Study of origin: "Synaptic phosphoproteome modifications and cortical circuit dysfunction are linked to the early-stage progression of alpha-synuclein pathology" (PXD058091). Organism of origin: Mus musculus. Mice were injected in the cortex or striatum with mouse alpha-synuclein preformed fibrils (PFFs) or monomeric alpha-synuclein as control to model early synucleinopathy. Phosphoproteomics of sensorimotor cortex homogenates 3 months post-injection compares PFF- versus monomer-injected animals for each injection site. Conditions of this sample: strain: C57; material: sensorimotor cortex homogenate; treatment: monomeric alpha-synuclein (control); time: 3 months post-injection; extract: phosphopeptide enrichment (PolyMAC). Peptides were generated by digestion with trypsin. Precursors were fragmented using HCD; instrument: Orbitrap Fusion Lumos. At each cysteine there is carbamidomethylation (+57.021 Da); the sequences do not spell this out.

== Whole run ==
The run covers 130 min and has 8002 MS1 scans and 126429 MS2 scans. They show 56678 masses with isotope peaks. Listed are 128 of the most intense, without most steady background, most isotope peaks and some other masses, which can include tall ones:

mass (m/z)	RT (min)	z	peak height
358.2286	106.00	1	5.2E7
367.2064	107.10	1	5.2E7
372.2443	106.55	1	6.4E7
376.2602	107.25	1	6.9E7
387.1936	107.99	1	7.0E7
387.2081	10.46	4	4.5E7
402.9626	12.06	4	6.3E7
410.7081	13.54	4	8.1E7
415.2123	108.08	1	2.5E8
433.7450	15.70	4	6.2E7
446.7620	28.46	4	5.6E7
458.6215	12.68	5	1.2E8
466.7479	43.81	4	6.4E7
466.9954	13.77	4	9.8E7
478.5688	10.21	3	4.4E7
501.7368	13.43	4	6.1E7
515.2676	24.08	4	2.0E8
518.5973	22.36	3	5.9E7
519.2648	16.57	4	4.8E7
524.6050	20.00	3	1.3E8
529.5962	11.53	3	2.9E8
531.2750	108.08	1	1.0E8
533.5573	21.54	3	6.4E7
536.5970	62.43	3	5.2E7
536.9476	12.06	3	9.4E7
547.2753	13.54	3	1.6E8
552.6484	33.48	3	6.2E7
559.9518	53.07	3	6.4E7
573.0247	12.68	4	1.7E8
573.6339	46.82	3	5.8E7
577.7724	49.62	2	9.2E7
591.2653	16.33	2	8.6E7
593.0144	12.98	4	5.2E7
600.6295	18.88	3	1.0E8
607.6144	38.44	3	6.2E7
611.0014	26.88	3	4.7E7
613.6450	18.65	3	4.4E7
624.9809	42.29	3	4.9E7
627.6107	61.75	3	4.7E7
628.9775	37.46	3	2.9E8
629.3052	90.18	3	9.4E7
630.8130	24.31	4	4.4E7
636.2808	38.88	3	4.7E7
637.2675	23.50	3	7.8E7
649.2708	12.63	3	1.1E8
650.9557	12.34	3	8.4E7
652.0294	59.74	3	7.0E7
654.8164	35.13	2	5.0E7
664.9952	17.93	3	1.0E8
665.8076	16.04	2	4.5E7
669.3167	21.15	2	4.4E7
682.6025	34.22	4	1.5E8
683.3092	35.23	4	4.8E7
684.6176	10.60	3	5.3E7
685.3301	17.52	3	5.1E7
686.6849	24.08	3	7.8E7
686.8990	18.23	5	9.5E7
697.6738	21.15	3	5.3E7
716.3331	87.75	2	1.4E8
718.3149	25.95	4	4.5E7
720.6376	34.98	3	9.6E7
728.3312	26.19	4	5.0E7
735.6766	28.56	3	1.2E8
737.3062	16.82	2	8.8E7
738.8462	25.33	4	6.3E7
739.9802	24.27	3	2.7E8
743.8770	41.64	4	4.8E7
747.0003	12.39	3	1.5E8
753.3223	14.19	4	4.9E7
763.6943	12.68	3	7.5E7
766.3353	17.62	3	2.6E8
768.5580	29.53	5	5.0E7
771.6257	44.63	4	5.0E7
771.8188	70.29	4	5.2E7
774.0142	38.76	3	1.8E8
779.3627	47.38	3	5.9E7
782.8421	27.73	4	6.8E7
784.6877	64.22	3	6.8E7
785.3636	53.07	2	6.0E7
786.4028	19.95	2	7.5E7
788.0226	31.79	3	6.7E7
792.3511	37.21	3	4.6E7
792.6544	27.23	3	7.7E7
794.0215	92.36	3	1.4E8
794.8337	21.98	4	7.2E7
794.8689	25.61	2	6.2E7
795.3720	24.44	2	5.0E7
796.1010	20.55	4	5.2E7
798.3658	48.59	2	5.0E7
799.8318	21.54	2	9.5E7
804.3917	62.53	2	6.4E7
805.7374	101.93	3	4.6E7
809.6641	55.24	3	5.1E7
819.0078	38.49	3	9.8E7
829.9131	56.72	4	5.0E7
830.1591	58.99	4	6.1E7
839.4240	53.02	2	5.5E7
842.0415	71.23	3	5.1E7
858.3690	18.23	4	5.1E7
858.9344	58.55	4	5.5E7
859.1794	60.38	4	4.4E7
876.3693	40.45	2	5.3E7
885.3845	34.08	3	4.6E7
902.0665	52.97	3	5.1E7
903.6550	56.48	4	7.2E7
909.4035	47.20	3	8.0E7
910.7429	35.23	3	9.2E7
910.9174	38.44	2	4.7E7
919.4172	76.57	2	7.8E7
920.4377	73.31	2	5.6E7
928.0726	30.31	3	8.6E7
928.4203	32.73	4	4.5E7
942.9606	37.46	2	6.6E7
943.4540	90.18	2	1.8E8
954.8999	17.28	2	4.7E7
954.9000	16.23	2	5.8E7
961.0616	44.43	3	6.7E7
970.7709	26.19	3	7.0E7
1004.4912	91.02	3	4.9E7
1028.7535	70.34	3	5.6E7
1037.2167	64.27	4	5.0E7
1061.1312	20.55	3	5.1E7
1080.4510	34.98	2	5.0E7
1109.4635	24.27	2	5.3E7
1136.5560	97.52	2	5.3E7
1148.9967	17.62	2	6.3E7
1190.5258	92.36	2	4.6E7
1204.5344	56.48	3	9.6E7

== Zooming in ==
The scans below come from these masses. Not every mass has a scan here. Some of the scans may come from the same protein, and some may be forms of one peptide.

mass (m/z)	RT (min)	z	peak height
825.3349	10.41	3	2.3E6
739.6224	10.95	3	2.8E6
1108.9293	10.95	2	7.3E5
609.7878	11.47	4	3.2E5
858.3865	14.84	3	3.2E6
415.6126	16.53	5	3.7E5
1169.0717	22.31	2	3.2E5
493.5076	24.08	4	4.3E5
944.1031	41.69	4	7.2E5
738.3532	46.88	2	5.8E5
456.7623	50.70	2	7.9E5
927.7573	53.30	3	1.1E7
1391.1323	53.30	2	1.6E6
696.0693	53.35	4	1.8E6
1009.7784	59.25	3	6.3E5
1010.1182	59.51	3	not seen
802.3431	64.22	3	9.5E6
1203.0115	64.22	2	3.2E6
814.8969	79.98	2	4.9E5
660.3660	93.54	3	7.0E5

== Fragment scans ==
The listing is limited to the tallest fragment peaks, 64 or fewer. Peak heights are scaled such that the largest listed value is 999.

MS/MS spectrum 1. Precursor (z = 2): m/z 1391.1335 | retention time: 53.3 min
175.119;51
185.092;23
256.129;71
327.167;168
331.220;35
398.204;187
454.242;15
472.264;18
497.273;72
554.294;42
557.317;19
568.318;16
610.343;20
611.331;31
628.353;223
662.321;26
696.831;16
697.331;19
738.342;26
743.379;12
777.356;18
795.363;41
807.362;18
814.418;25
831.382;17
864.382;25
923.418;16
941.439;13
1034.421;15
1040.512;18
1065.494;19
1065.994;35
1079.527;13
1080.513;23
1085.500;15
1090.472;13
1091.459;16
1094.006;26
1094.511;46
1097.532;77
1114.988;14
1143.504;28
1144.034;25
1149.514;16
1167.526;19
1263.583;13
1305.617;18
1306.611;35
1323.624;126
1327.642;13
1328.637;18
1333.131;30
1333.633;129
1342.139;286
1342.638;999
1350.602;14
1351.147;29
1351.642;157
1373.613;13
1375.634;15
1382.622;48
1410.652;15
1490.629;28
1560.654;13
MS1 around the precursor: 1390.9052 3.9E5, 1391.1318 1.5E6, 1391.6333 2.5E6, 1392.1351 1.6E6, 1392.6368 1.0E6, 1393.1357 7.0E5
Possible peptides:
- [Acetyl]-AAAAAVGPGLGSGPGDS[Phospho]PEGPEADAPERR 99%
Protein: Vacuolar protein sorting-associated protein 51 homolog (Vps51, Q3UVL4)
Identified fragments:
175.119	y1
185.092	b2
256.129	b3
327.167	b4
331.220	y2
398.204	b5
454.242	int. APER
497.273	b6
554.294	b7
557.317	y4
610.343	y5-H2O
611.331	y5-NH3
628.353	y5
743.379	y6
814.418	y7
831.382	y16-H3PO4²⁺
1040.512	y9
1065.494	y22-H3PO4²⁺
1065.994	y22-H3PO4²⁺ M+1
1079.527	y10-H2O
1080.513	y10-NH3
1094.006	y23-H3PO4²⁺
1094.511	y23-H3PO4²⁺ M+1
1097.532	y10
1305.617	y12-H2O
1306.611	y12-NH3
1323.624	y12
1342.139	precursor-H3PO4²⁺
1382.622	precursor-NH3²⁺
1490.629	y13

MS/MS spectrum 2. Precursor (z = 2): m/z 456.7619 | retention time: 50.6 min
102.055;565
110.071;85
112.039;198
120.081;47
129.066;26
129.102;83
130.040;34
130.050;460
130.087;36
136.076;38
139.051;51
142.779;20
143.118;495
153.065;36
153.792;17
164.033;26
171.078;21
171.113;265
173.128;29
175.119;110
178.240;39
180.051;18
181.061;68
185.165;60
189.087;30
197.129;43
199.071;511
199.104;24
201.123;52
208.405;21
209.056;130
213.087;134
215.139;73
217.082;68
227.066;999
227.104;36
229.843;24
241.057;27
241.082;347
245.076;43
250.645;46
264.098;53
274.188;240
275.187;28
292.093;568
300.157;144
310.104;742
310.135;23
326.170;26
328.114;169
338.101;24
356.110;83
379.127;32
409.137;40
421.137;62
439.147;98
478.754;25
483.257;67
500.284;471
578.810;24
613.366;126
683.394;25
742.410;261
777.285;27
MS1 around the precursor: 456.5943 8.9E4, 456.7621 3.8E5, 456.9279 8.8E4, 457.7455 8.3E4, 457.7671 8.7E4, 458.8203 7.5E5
Possible peptides:
- GIEIPEVR 70%
- something else 30%
Protein: Dihydrolipoyl dehydrogenase, mitochondrial (Dld, O08749), if the peptide is right
Identified fragments:
102.055	imm E
143.118	a2
171.113	b2
175.119	y1
250.645	y4²⁺
274.188	y2
300.157	b3
326.170	int. PEV
483.257	y4-NH3
500.284	y4
613.366	y5
742.410	y6

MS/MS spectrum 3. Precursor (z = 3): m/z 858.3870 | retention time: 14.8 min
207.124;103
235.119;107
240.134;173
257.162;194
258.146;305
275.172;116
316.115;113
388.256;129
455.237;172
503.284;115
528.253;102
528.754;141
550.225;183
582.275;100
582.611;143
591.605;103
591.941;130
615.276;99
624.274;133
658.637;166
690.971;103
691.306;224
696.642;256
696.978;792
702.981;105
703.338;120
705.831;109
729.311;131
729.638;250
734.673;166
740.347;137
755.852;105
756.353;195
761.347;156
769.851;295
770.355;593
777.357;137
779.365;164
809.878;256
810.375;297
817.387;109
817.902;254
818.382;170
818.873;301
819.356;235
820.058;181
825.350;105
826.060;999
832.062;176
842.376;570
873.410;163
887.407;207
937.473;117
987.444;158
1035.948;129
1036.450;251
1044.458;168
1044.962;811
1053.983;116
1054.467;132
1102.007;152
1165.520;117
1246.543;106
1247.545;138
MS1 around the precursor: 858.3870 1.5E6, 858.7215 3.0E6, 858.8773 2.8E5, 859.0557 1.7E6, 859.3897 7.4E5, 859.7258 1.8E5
Possible peptides:
- RTQS[Phospho]SGQDGRPQEEPHAEDLQK 50%
- RT[Phospho]QSSGQDGRPQEEPHAEDLQK 20%
- RTQSS[Phospho]GQDGRPQEEPHAEDLQK 20%
Too few site-determining ions to place the modification firmly.
Protein: Phosphatidylinositol 4-phosphate 5-kinase type-1 gamma (Pip5k1c, O70161)
Identified fragments for the leading candidate:
257.162	y2-H2O
258.146	y2-NH3
275.172	y2
388.256	y3
455.237	b4-H3PO4
503.284	y4
528.253	b10-H3PO4²⁺
769.851	b14-H3PO4²⁺
818.382	b15-H3PO4²⁺
842.376	b8-H3PO4
937.473	y8
1035.948	b18²⁺
1036.450	b18²⁺ M+1
1044.458	b19-H3PO4²⁺

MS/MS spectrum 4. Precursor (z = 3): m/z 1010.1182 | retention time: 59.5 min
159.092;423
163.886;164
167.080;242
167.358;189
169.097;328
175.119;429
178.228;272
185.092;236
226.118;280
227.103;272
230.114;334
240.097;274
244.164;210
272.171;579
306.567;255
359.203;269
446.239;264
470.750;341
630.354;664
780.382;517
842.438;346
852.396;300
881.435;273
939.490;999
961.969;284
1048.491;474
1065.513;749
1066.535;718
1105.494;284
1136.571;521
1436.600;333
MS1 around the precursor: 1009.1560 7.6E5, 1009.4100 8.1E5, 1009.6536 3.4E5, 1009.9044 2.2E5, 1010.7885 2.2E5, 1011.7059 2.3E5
Possible peptides:
- GSWPHPTGLDGGSGETQEAGS[Phospho]PPDLASSPR at M+1 90%
Protein: Transmembrane protein 200C (Tmem200c, J3QK46)
Identified fragments:
159.092	imm W
167.080	int. SP-H2O
175.119	y1
185.092	int. SP
230.114	int. TQ
272.171	y2
359.203	y3
446.239	y4
630.354	y6
842.438	y8
939.490	y9
1048.491	b10
1065.513	y11-H3PO4
1105.494	b11
1136.571	y12-H3PO4

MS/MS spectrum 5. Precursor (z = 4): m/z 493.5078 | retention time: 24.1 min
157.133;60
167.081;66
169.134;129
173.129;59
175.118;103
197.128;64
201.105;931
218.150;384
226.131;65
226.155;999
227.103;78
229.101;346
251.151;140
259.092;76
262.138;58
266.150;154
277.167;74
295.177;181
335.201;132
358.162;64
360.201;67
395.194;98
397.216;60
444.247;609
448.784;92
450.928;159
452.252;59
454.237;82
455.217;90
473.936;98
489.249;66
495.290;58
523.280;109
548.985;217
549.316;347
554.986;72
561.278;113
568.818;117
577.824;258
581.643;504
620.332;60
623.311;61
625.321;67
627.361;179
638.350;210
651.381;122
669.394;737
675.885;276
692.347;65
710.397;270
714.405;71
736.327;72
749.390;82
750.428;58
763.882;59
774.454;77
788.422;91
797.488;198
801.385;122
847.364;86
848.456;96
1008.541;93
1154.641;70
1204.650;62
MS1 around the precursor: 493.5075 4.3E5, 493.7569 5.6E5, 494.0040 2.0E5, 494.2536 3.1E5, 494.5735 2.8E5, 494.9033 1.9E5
Possible peptides:
- PMPKS[Phospho]PVEEVKPKPEAK 99%
Protein: Neurofilament medium polypeptide (Nefm, P08553)
Identified fragments:
169.134	int. PV-CO
197.128	int. PV
201.105	a2
218.150	y2
226.155	int. PK
227.103	int. PE
229.101	b2
259.092	int. EE
262.138	b5-H3PO4²⁺
335.201	y6²⁺
358.162	int. VEE
360.201	b7-H3PO4²⁺
444.247	y4
448.784	y8²⁺
450.928	y12³⁺
452.252	int. PKPE
455.217	int. PVEE
489.249	precursor-NH3⁴⁺
568.818	y10-H2O²⁺
577.824	y10²⁺
581.643	y15³⁺
625.321	y16³⁺
627.361	y11²⁺
651.381	y6-H2O
669.394	y6
675.885	y12²⁺
710.397	y13-H3PO4²⁺
797.488	y7
1154.641	y10
1204.650	b11-H3PO4

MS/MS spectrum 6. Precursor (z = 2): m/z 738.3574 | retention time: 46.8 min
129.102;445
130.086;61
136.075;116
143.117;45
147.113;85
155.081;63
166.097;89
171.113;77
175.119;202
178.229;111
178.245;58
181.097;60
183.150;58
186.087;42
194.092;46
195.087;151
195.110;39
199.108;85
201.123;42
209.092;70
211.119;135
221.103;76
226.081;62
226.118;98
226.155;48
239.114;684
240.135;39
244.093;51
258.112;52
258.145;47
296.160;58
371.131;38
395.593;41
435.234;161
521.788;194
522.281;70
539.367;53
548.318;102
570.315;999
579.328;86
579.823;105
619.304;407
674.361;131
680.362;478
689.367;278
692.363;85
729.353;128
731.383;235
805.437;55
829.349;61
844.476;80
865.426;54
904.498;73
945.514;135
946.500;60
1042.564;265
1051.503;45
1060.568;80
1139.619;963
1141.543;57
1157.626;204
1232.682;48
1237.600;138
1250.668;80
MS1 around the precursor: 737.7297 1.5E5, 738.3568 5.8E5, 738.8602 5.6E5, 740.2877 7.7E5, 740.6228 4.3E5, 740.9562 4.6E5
Possible peptides:
- HTPPTIGGS[Phospho]LPYR 99%
Protein: Abl interactor 2 (Abi2, P62484)
Identified fragments:
136.075	imm Y
143.117	int. IG-CO
171.113	int. IG
175.119	y1
181.097	int. TP-H2O
199.108	int. TP
211.119	a2
221.103	b2-H2O
239.114	b2
296.160	int. TPP
435.234	y3
521.788	y10-H3PO4²⁺
548.318	y4
570.315	y11-H3PO4²⁺
619.304	y11²⁺
674.361	y6-H3PO4
689.367	precursor-H3PO4²⁺
729.353	precursor-H2O²⁺
731.383	y7-H3PO4
829.349	y7
844.476	y8-H3PO4
945.514	y9-H3PO4
1042.564	y10-H3PO4
1139.619	y11-H3PO4
1237.600	y11

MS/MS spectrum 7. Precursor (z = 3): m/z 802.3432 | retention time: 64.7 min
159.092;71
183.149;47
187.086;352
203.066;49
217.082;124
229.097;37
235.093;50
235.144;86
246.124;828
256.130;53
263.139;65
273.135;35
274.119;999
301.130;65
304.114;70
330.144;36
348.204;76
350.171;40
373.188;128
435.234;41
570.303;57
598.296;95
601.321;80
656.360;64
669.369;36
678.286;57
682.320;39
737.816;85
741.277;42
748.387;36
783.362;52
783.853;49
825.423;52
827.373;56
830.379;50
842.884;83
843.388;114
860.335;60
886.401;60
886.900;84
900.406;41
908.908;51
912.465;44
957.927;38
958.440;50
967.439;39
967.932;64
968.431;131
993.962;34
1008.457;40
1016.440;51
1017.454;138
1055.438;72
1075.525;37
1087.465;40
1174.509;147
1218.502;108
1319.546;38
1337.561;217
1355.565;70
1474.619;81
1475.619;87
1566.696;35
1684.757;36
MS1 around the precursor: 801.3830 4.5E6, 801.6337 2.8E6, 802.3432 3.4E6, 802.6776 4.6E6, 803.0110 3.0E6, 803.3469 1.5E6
Possible peptides:
- SWVYSPLHYSARPAS[Phospho]DGESDT 85%
- SWVYSPLHYS[Phospho]ARPASDGESDT 5%
- SWVYSPLHYSARPASDGES[Phospho]DT 5%
Too few site-determining ions to place the modification firmly.
Protein: Phosphatidylinositol 4-phosphate 5-kinase type-1 gamma (Pip5k1c, O70161)
Identified fragments for the leading candidate:
159.092	imm W
203.066	int. SD
217.082	y2-H2O
235.093	y2
235.144	int. VY-CO
246.124	a2
263.139	int. VY
273.135	int. HY-CO
274.119	b2
301.130	int. HY
304.114	y3-H2O
348.204	int. PLH
350.171	int. VYS
373.188	b3
435.234	int. SPLH
598.296	int. PLHYS
678.286	y18³⁺
737.816	y14-H3PO4²⁺
842.884	y16-H3PO4²⁺
843.388	y16-H3PO4²⁺ M+1
860.335	y9-H3PO4
886.401	y17-H3PO4²⁺
886.900	y17-H3PO4²⁺ M+1
967.932	y18-H3PO4²⁺
968.431	y18-H3PO4²⁺ M+1
1016.440	y10-H3PO4
1017.454	y19-H3PO4²⁺
1087.465	y11-H3PO4
1174.509	y12-H3PO4
1337.561	y13-H3PO4
1474.619	y14-H3PO4
1475.619	y14-H3PO4 M+1
1684.757	y16-H3PO4

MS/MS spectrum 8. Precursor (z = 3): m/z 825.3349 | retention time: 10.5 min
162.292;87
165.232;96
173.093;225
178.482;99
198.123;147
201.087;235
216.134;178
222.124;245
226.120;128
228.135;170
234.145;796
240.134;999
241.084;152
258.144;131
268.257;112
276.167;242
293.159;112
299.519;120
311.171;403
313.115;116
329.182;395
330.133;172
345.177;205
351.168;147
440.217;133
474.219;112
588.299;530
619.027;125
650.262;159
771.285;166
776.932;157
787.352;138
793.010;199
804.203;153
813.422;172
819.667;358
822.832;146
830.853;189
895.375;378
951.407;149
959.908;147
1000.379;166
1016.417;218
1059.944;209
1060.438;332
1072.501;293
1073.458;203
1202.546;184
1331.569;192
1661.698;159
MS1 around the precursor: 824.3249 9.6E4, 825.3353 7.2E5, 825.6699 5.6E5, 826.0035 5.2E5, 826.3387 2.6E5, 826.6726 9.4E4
Possible peptides:
- EKAEEEGGSEEEGSDRS[Phospho]PQESK 98%
Protein: Neurofilament medium polypeptide (Nefm, P08553)
Identified fragments:
173.093	y3-H2O²⁺
198.123	int. PQ-CO
201.087	int. AE
216.134	y2-H2O
226.120	int. PQ
234.145	y2
240.134	b2-H2O
258.144	b2
311.171	b3-H2O
329.182	b3
330.133	int. AEE
345.177	y3-H2O
440.217	b4-H2O
474.219	y4-NH3
588.299	y5
650.262	y11²⁺
813.422	y7-H3PO4
819.667	precursor-NH3³⁺
822.832	y14²⁺
830.853	y16-H3PO4²⁺
895.375	y17-H3PO4²⁺
959.908	y18-H3PO4²⁺
1000.379	y18-NH3²⁺
1059.944	y20-H3PO4²⁺
1060.438	y20-H3PO4²⁺ M+1
1072.501	y10-H3PO4

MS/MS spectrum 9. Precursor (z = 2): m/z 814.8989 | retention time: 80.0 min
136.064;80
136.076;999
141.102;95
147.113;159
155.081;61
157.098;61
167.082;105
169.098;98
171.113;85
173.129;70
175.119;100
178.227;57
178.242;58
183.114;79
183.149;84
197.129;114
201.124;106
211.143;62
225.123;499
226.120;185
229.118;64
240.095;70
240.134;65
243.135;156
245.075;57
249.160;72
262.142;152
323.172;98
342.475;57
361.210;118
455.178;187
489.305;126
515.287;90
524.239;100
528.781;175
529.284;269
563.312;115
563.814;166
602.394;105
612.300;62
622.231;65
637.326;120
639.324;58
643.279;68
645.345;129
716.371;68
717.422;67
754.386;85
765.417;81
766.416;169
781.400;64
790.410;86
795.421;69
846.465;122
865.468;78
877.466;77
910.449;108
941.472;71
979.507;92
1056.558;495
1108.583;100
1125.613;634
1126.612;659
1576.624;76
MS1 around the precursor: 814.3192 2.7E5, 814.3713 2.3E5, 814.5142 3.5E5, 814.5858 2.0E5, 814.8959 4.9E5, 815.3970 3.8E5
Possible peptides:
- [Acetyl]-SLYPS[Phospho]LEDLKVDK 99%
Protein: Syntenin-1 (Sdcbp, O08992)
Identified fragments:
136.076	imm Y
147.113	y1
225.123	b2-H2O
243.135	b2
262.142	y2
361.210	y3
489.305	y4
563.312	y10-H3PO4²⁺
602.394	y5
612.300	y10²⁺
717.422	y6
846.465	y7
1125.613	y10-H3PO4
1126.612	y10-H3PO4 M+1

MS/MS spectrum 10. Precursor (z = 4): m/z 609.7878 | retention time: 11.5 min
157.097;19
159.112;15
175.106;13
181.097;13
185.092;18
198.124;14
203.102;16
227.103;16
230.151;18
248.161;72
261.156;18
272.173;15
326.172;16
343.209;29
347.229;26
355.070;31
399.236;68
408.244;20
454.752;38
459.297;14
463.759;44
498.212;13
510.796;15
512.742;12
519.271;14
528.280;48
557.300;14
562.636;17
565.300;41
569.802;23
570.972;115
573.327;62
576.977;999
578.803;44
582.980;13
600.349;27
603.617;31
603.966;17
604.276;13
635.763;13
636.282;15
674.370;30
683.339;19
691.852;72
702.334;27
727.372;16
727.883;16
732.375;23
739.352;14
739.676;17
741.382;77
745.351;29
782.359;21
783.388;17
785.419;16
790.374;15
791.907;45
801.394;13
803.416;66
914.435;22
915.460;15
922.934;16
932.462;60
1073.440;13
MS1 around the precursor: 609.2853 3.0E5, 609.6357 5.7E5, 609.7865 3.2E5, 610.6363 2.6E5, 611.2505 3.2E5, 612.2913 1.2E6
Possible peptides: no confident match

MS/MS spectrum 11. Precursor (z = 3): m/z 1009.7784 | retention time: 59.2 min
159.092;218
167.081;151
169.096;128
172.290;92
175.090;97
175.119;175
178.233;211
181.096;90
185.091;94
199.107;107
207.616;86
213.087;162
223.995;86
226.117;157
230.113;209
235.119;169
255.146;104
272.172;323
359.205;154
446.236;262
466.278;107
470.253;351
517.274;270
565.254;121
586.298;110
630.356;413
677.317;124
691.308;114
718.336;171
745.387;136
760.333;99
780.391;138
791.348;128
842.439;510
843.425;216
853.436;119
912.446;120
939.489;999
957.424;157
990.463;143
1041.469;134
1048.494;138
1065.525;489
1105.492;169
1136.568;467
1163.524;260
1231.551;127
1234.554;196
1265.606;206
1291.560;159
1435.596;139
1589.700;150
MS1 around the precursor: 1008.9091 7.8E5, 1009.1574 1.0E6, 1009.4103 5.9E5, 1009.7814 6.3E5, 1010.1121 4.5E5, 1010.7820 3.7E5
Possible peptides:
- GSWPHPTGLDGGSGETQEAGS[Phospho]PPDLASSPR 99%
Protein: Transmembrane protein 200C (Tmem200c, J3QK46)
Identified fragments:
159.092	imm W
167.081	int. SP-H2O
175.119	y1
181.096	int. PT-H2O
185.091	int. SP
199.107	int. PT
213.087	int. PD
230.113	int. TQ
235.119	int. PH
255.146	y2-NH3
272.172	y2
359.205	y3
446.236	y4
470.253	y9²⁺
517.274	y5
565.254	b5
630.356	y6
745.387	y7
842.439	y8
939.489	y9
1048.494	b10
1065.525	y11-H3PO4
1105.492	b11
1136.568	y12-H3PO4
1163.524	y11
1231.551	b13-H2O
1234.554	y12
1265.606	y13-H3PO4
1291.560	b26²⁺

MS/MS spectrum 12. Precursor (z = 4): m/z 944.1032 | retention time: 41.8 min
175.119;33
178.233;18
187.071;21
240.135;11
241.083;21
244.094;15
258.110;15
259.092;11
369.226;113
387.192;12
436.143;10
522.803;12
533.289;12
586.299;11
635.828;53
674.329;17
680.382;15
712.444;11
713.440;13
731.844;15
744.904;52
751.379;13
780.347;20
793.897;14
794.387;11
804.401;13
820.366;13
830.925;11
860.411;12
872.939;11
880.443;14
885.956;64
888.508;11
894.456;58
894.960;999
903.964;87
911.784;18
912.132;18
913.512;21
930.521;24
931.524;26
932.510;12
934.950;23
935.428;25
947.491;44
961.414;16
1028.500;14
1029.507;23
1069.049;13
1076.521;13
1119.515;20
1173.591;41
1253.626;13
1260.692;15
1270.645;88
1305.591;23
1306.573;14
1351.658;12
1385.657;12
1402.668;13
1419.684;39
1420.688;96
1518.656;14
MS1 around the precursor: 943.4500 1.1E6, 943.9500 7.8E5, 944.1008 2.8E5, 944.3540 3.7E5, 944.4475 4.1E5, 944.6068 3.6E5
Possible peptides:
- EGS[Phospho]S[Phospho]EKDEGEQEEEEGETEAEGEGEEAEAKEEK 45%
- EGS[Phospho]SEKDEGEQEEEEGET[Phospho]EAEGEGEEAEAKEEK 5%
- EGSS[Phospho]EKDEGEQEEEEGET[Phospho]EAEGEGEEAEAKEEK 5%
- something else 45%
Too few site-determining ions to place the modification firmly.
Protein: Neurofilament medium polypeptide (Nefm, P08553), if the peptide is right
Identified fragments for the leading candidate:
187.071	b2
387.192	y3-H2O
533.289	y4
804.401	y7
961.414	y18²⁺
1119.515	y10
1305.591	y12

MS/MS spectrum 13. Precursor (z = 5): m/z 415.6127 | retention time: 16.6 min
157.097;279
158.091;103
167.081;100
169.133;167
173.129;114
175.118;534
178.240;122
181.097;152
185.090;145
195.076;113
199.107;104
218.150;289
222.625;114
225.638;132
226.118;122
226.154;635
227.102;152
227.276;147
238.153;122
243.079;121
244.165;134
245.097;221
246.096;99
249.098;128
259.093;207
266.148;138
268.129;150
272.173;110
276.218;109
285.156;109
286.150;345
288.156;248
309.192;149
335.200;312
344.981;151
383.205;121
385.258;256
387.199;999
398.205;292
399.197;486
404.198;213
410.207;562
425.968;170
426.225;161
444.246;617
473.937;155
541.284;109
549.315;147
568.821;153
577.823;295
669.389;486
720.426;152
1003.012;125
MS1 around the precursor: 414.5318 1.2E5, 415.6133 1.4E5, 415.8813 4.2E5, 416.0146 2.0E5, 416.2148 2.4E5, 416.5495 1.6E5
Compared with scan 5, this peptide measures about 103.03 Da heavier. Recurring here: that scan's y2, y4, y6, y6²⁺ and y10²⁺.
Possible peptides:
- SPM[Oxidation]PKS[Phospho]PVEEVKPKPEAK 55%
- S[Phospho]PM[Oxidation]PKSPVEEVKPKPEAK 35%
Too few site-determining ions to place the modification firmly.
Protein: Neurofilament medium polypeptide (Nefm, P08553)
Identified fragments for the leading candidate:
157.097	a2
167.081	b2-H2O
185.090	b2
218.150	y2
222.625	y4²⁺
268.129	b3-CH4SO
335.200	y6²⁺
398.205	y17⁵⁺
444.246	y4
568.821	y10-H2O²⁺
577.823	y10²⁺
669.389	y6

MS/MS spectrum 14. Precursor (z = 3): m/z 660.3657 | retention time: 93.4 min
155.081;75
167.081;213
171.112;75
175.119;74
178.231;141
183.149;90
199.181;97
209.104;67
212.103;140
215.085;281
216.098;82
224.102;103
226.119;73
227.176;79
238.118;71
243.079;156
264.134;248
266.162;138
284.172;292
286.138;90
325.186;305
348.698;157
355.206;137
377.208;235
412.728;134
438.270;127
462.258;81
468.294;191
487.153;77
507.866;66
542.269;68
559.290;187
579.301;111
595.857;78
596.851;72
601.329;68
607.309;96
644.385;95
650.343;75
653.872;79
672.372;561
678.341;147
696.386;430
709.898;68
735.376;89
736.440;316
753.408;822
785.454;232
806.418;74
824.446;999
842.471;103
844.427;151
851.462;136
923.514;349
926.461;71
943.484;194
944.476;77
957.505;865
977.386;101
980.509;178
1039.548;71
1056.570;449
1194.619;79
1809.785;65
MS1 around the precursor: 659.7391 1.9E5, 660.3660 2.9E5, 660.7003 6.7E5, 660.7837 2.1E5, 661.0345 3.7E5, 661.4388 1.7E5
Possible peptides:
- IPNIYAIGDVVAGPMLAHK 95%
Protein: Dihydrolipoyl dehydrogenase, mitochondrial (Dld, O08749)
Identified fragments:
155.081	int. GP
171.112	int. IG
183.149	a2
209.104	int. AH
212.103	int. PN
226.119	int. AGP
266.162	y2-H2O
284.172	y2
286.138	int. IGD
325.186	b3
348.698	y6²⁺
355.206	y3
377.208	y7²⁺
412.728	y8²⁺
438.270	b4
462.258	y9²⁺
468.294	y4
559.290	int. PNIYA
601.329	b5
672.372	b6
696.386	y6
753.408	y7
785.454	b7
824.446	y8
842.471	b8
923.514	y9
957.505	b9
1039.548	b10-NH3
1056.570	b10
1194.619	y12

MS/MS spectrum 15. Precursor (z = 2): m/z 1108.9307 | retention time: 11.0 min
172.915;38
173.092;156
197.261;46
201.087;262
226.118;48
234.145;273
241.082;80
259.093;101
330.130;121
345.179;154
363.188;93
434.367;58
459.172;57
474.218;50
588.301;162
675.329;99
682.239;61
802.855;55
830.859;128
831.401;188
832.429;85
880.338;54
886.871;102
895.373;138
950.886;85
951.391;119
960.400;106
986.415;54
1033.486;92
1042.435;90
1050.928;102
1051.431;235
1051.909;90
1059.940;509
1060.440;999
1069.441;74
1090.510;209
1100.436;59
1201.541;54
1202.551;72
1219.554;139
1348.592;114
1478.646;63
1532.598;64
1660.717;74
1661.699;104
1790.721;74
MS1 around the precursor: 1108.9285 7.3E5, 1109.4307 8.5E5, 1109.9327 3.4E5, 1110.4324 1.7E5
Possible peptides:
- AEEEGGS[Phospho]EEEGSDRSPQESK 99%
Protein: Neurofilament medium polypeptide (Nefm, P08553)
Identified fragments:
173.092	a2
201.087	b2
226.118	int. PQ
234.145	y2
241.082	int. EE-H2O
259.093	int. EE
330.130	b3
345.179	y3-H2O
363.188	y3
459.172	b4
474.218	y4-NH3
588.301	y5
675.329	y6
830.859	y16-H3PO4²⁺
895.373	y17-H3PO4²⁺
1033.486	y9
1059.940	precursor-H3PO4²⁺
1060.440	precursor-H3PO4²⁺ M+1
1090.510	y10
1201.541	y11-H2O
1202.551	y11-H2O M+1
1219.554	y11
1348.592	y12
1660.717	y16-H3PO4

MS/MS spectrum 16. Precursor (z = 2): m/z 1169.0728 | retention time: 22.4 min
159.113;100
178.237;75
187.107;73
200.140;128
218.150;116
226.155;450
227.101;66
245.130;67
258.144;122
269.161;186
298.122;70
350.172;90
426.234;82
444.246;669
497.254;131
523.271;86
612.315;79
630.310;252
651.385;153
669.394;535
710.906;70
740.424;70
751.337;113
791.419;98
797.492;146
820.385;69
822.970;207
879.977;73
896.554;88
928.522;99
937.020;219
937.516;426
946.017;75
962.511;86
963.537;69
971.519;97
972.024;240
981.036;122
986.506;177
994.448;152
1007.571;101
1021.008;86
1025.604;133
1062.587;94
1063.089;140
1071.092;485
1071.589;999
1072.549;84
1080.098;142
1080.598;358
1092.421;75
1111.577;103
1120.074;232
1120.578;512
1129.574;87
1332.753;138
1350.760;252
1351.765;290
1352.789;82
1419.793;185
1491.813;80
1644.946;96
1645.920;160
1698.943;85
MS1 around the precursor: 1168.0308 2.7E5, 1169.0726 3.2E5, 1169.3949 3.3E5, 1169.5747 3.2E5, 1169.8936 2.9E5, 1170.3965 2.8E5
Compared with scan 5, this peptide measures about 366.13 Da heavier. Recurring here: that scan's y2, y4, y6 and y7.
Possible peptides:
- AKS[Phospho]PMPKS[Phospho]PVEEVKPKPEAK 99%
Protein: Neurofilament medium polypeptide (Nefm, P08553)
Identified fragments:
200.140	b2
218.150	y2
269.161	b3-H3PO4
426.234	y4-H2O
444.246	y4
497.254	b5-H3PO4
651.385	y6-H2O
669.394	y6
797.492	y7
820.385	b7
822.970	y15-H3PO4²⁺
896.554	y8
937.020	y17-H3PO4²⁺
937.516	y17-H3PO4²⁺ M+1
1007.571	y9-H2O
1025.604	y9
1120.074	precursor-H3PO4²⁺
1120.578	precursor-H3PO4²⁺ M+1
1332.753	y12-H2O
1350.760	y12
1351.765	y12 M+1
1419.793	y13-H3PO4
1644.946	y15-H3PO4

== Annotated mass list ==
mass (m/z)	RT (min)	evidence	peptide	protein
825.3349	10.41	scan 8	EKAEEEGGSEEEGSDRS[Phospho]PQESK	Nefm
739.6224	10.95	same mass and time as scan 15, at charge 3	AEEEGGS[Phospho]EEEGSDRSPQESK	Nefm
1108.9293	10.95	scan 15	AEEEGGS[Phospho]EEEGSDRSPQESK	Nefm
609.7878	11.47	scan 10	unknown	-
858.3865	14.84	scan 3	RTQS[Phospho]SGQDGRPQEEPHAEDLQK (site uncertain)	Pip5k1c
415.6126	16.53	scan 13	SPM[Oxidation]PKS[Phospho]PVEEVKPKPEAK (site uncertain)	Nefm
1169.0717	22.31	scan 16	AKS[Phospho]PMPKS[Phospho]PVEEVKPKPEAK	Nefm
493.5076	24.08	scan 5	PMPKS[Phospho]PVEEVKPKPEAK	Nefm
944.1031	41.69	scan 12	EGS[Phospho]S[Phospho]EKDEGEQEEEEGETEAEGEGEEAEAKEEK (only a guess)	Nefm, if the peptide is right
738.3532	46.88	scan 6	HTPPTIGGS[Phospho]LPYR	Abi2
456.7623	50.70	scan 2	GIEIPEVR (uncertain)	Dld, if the peptide is right
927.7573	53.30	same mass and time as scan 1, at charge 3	[Acetyl]-AAAAAVGPGLGSGPGDS[Phospho]PEGPEADAPERR	Vps51
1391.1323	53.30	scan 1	[Acetyl]-AAAAAVGPGLGSGPGDS[Phospho]PEGPEADAPERR	Vps51
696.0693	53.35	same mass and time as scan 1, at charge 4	[Acetyl]-AAAAAVGPGLGSGPGDS[Phospho]PEGPEADAPERR	Vps51
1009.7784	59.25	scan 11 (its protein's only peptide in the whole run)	GSWPHPTGLDGGSGETQEAGS[Phospho]PPDLASSPR	Tmem200c (rests on one peptide)
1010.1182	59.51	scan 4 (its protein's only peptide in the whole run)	GSWPHPTGLDGGSGETQEAGS[Phospho]PPDLASSPR at M+1	Tmem200c (rests on one peptide)
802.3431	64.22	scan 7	SWVYSPLHYSARPAS[Phospho]DGESDT (site uncertain)	Pip5k1c
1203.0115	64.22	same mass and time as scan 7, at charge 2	SWVYSPLHYSARPAS[Phospho]DGESDT (site uncertain)	Pip5k1c
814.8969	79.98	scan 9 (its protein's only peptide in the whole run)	[Acetyl]-SLYPS[Phospho]LEDLKVDK	Sdcbp (rests on one peptide)
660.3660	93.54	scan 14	IPNIYAIGDVVAGPMLAHK	Dld

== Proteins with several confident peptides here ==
- Scans 3 and 7: 2 peptides of Phosphatidylinositol 4-phosphate 5-kinase type-1 gamma (Pip5k1c, O70161). These scans cover residues 551-572 and 641-661 of its 661 residues.
- Scans 5, 8, 13, 15 and 16: 5 peptides of Neurofilament medium polypeptide (Nefm, P08553). These scans cover residues 603-622 and 707-728 of its 848 residues. Scan 12 may belong here too.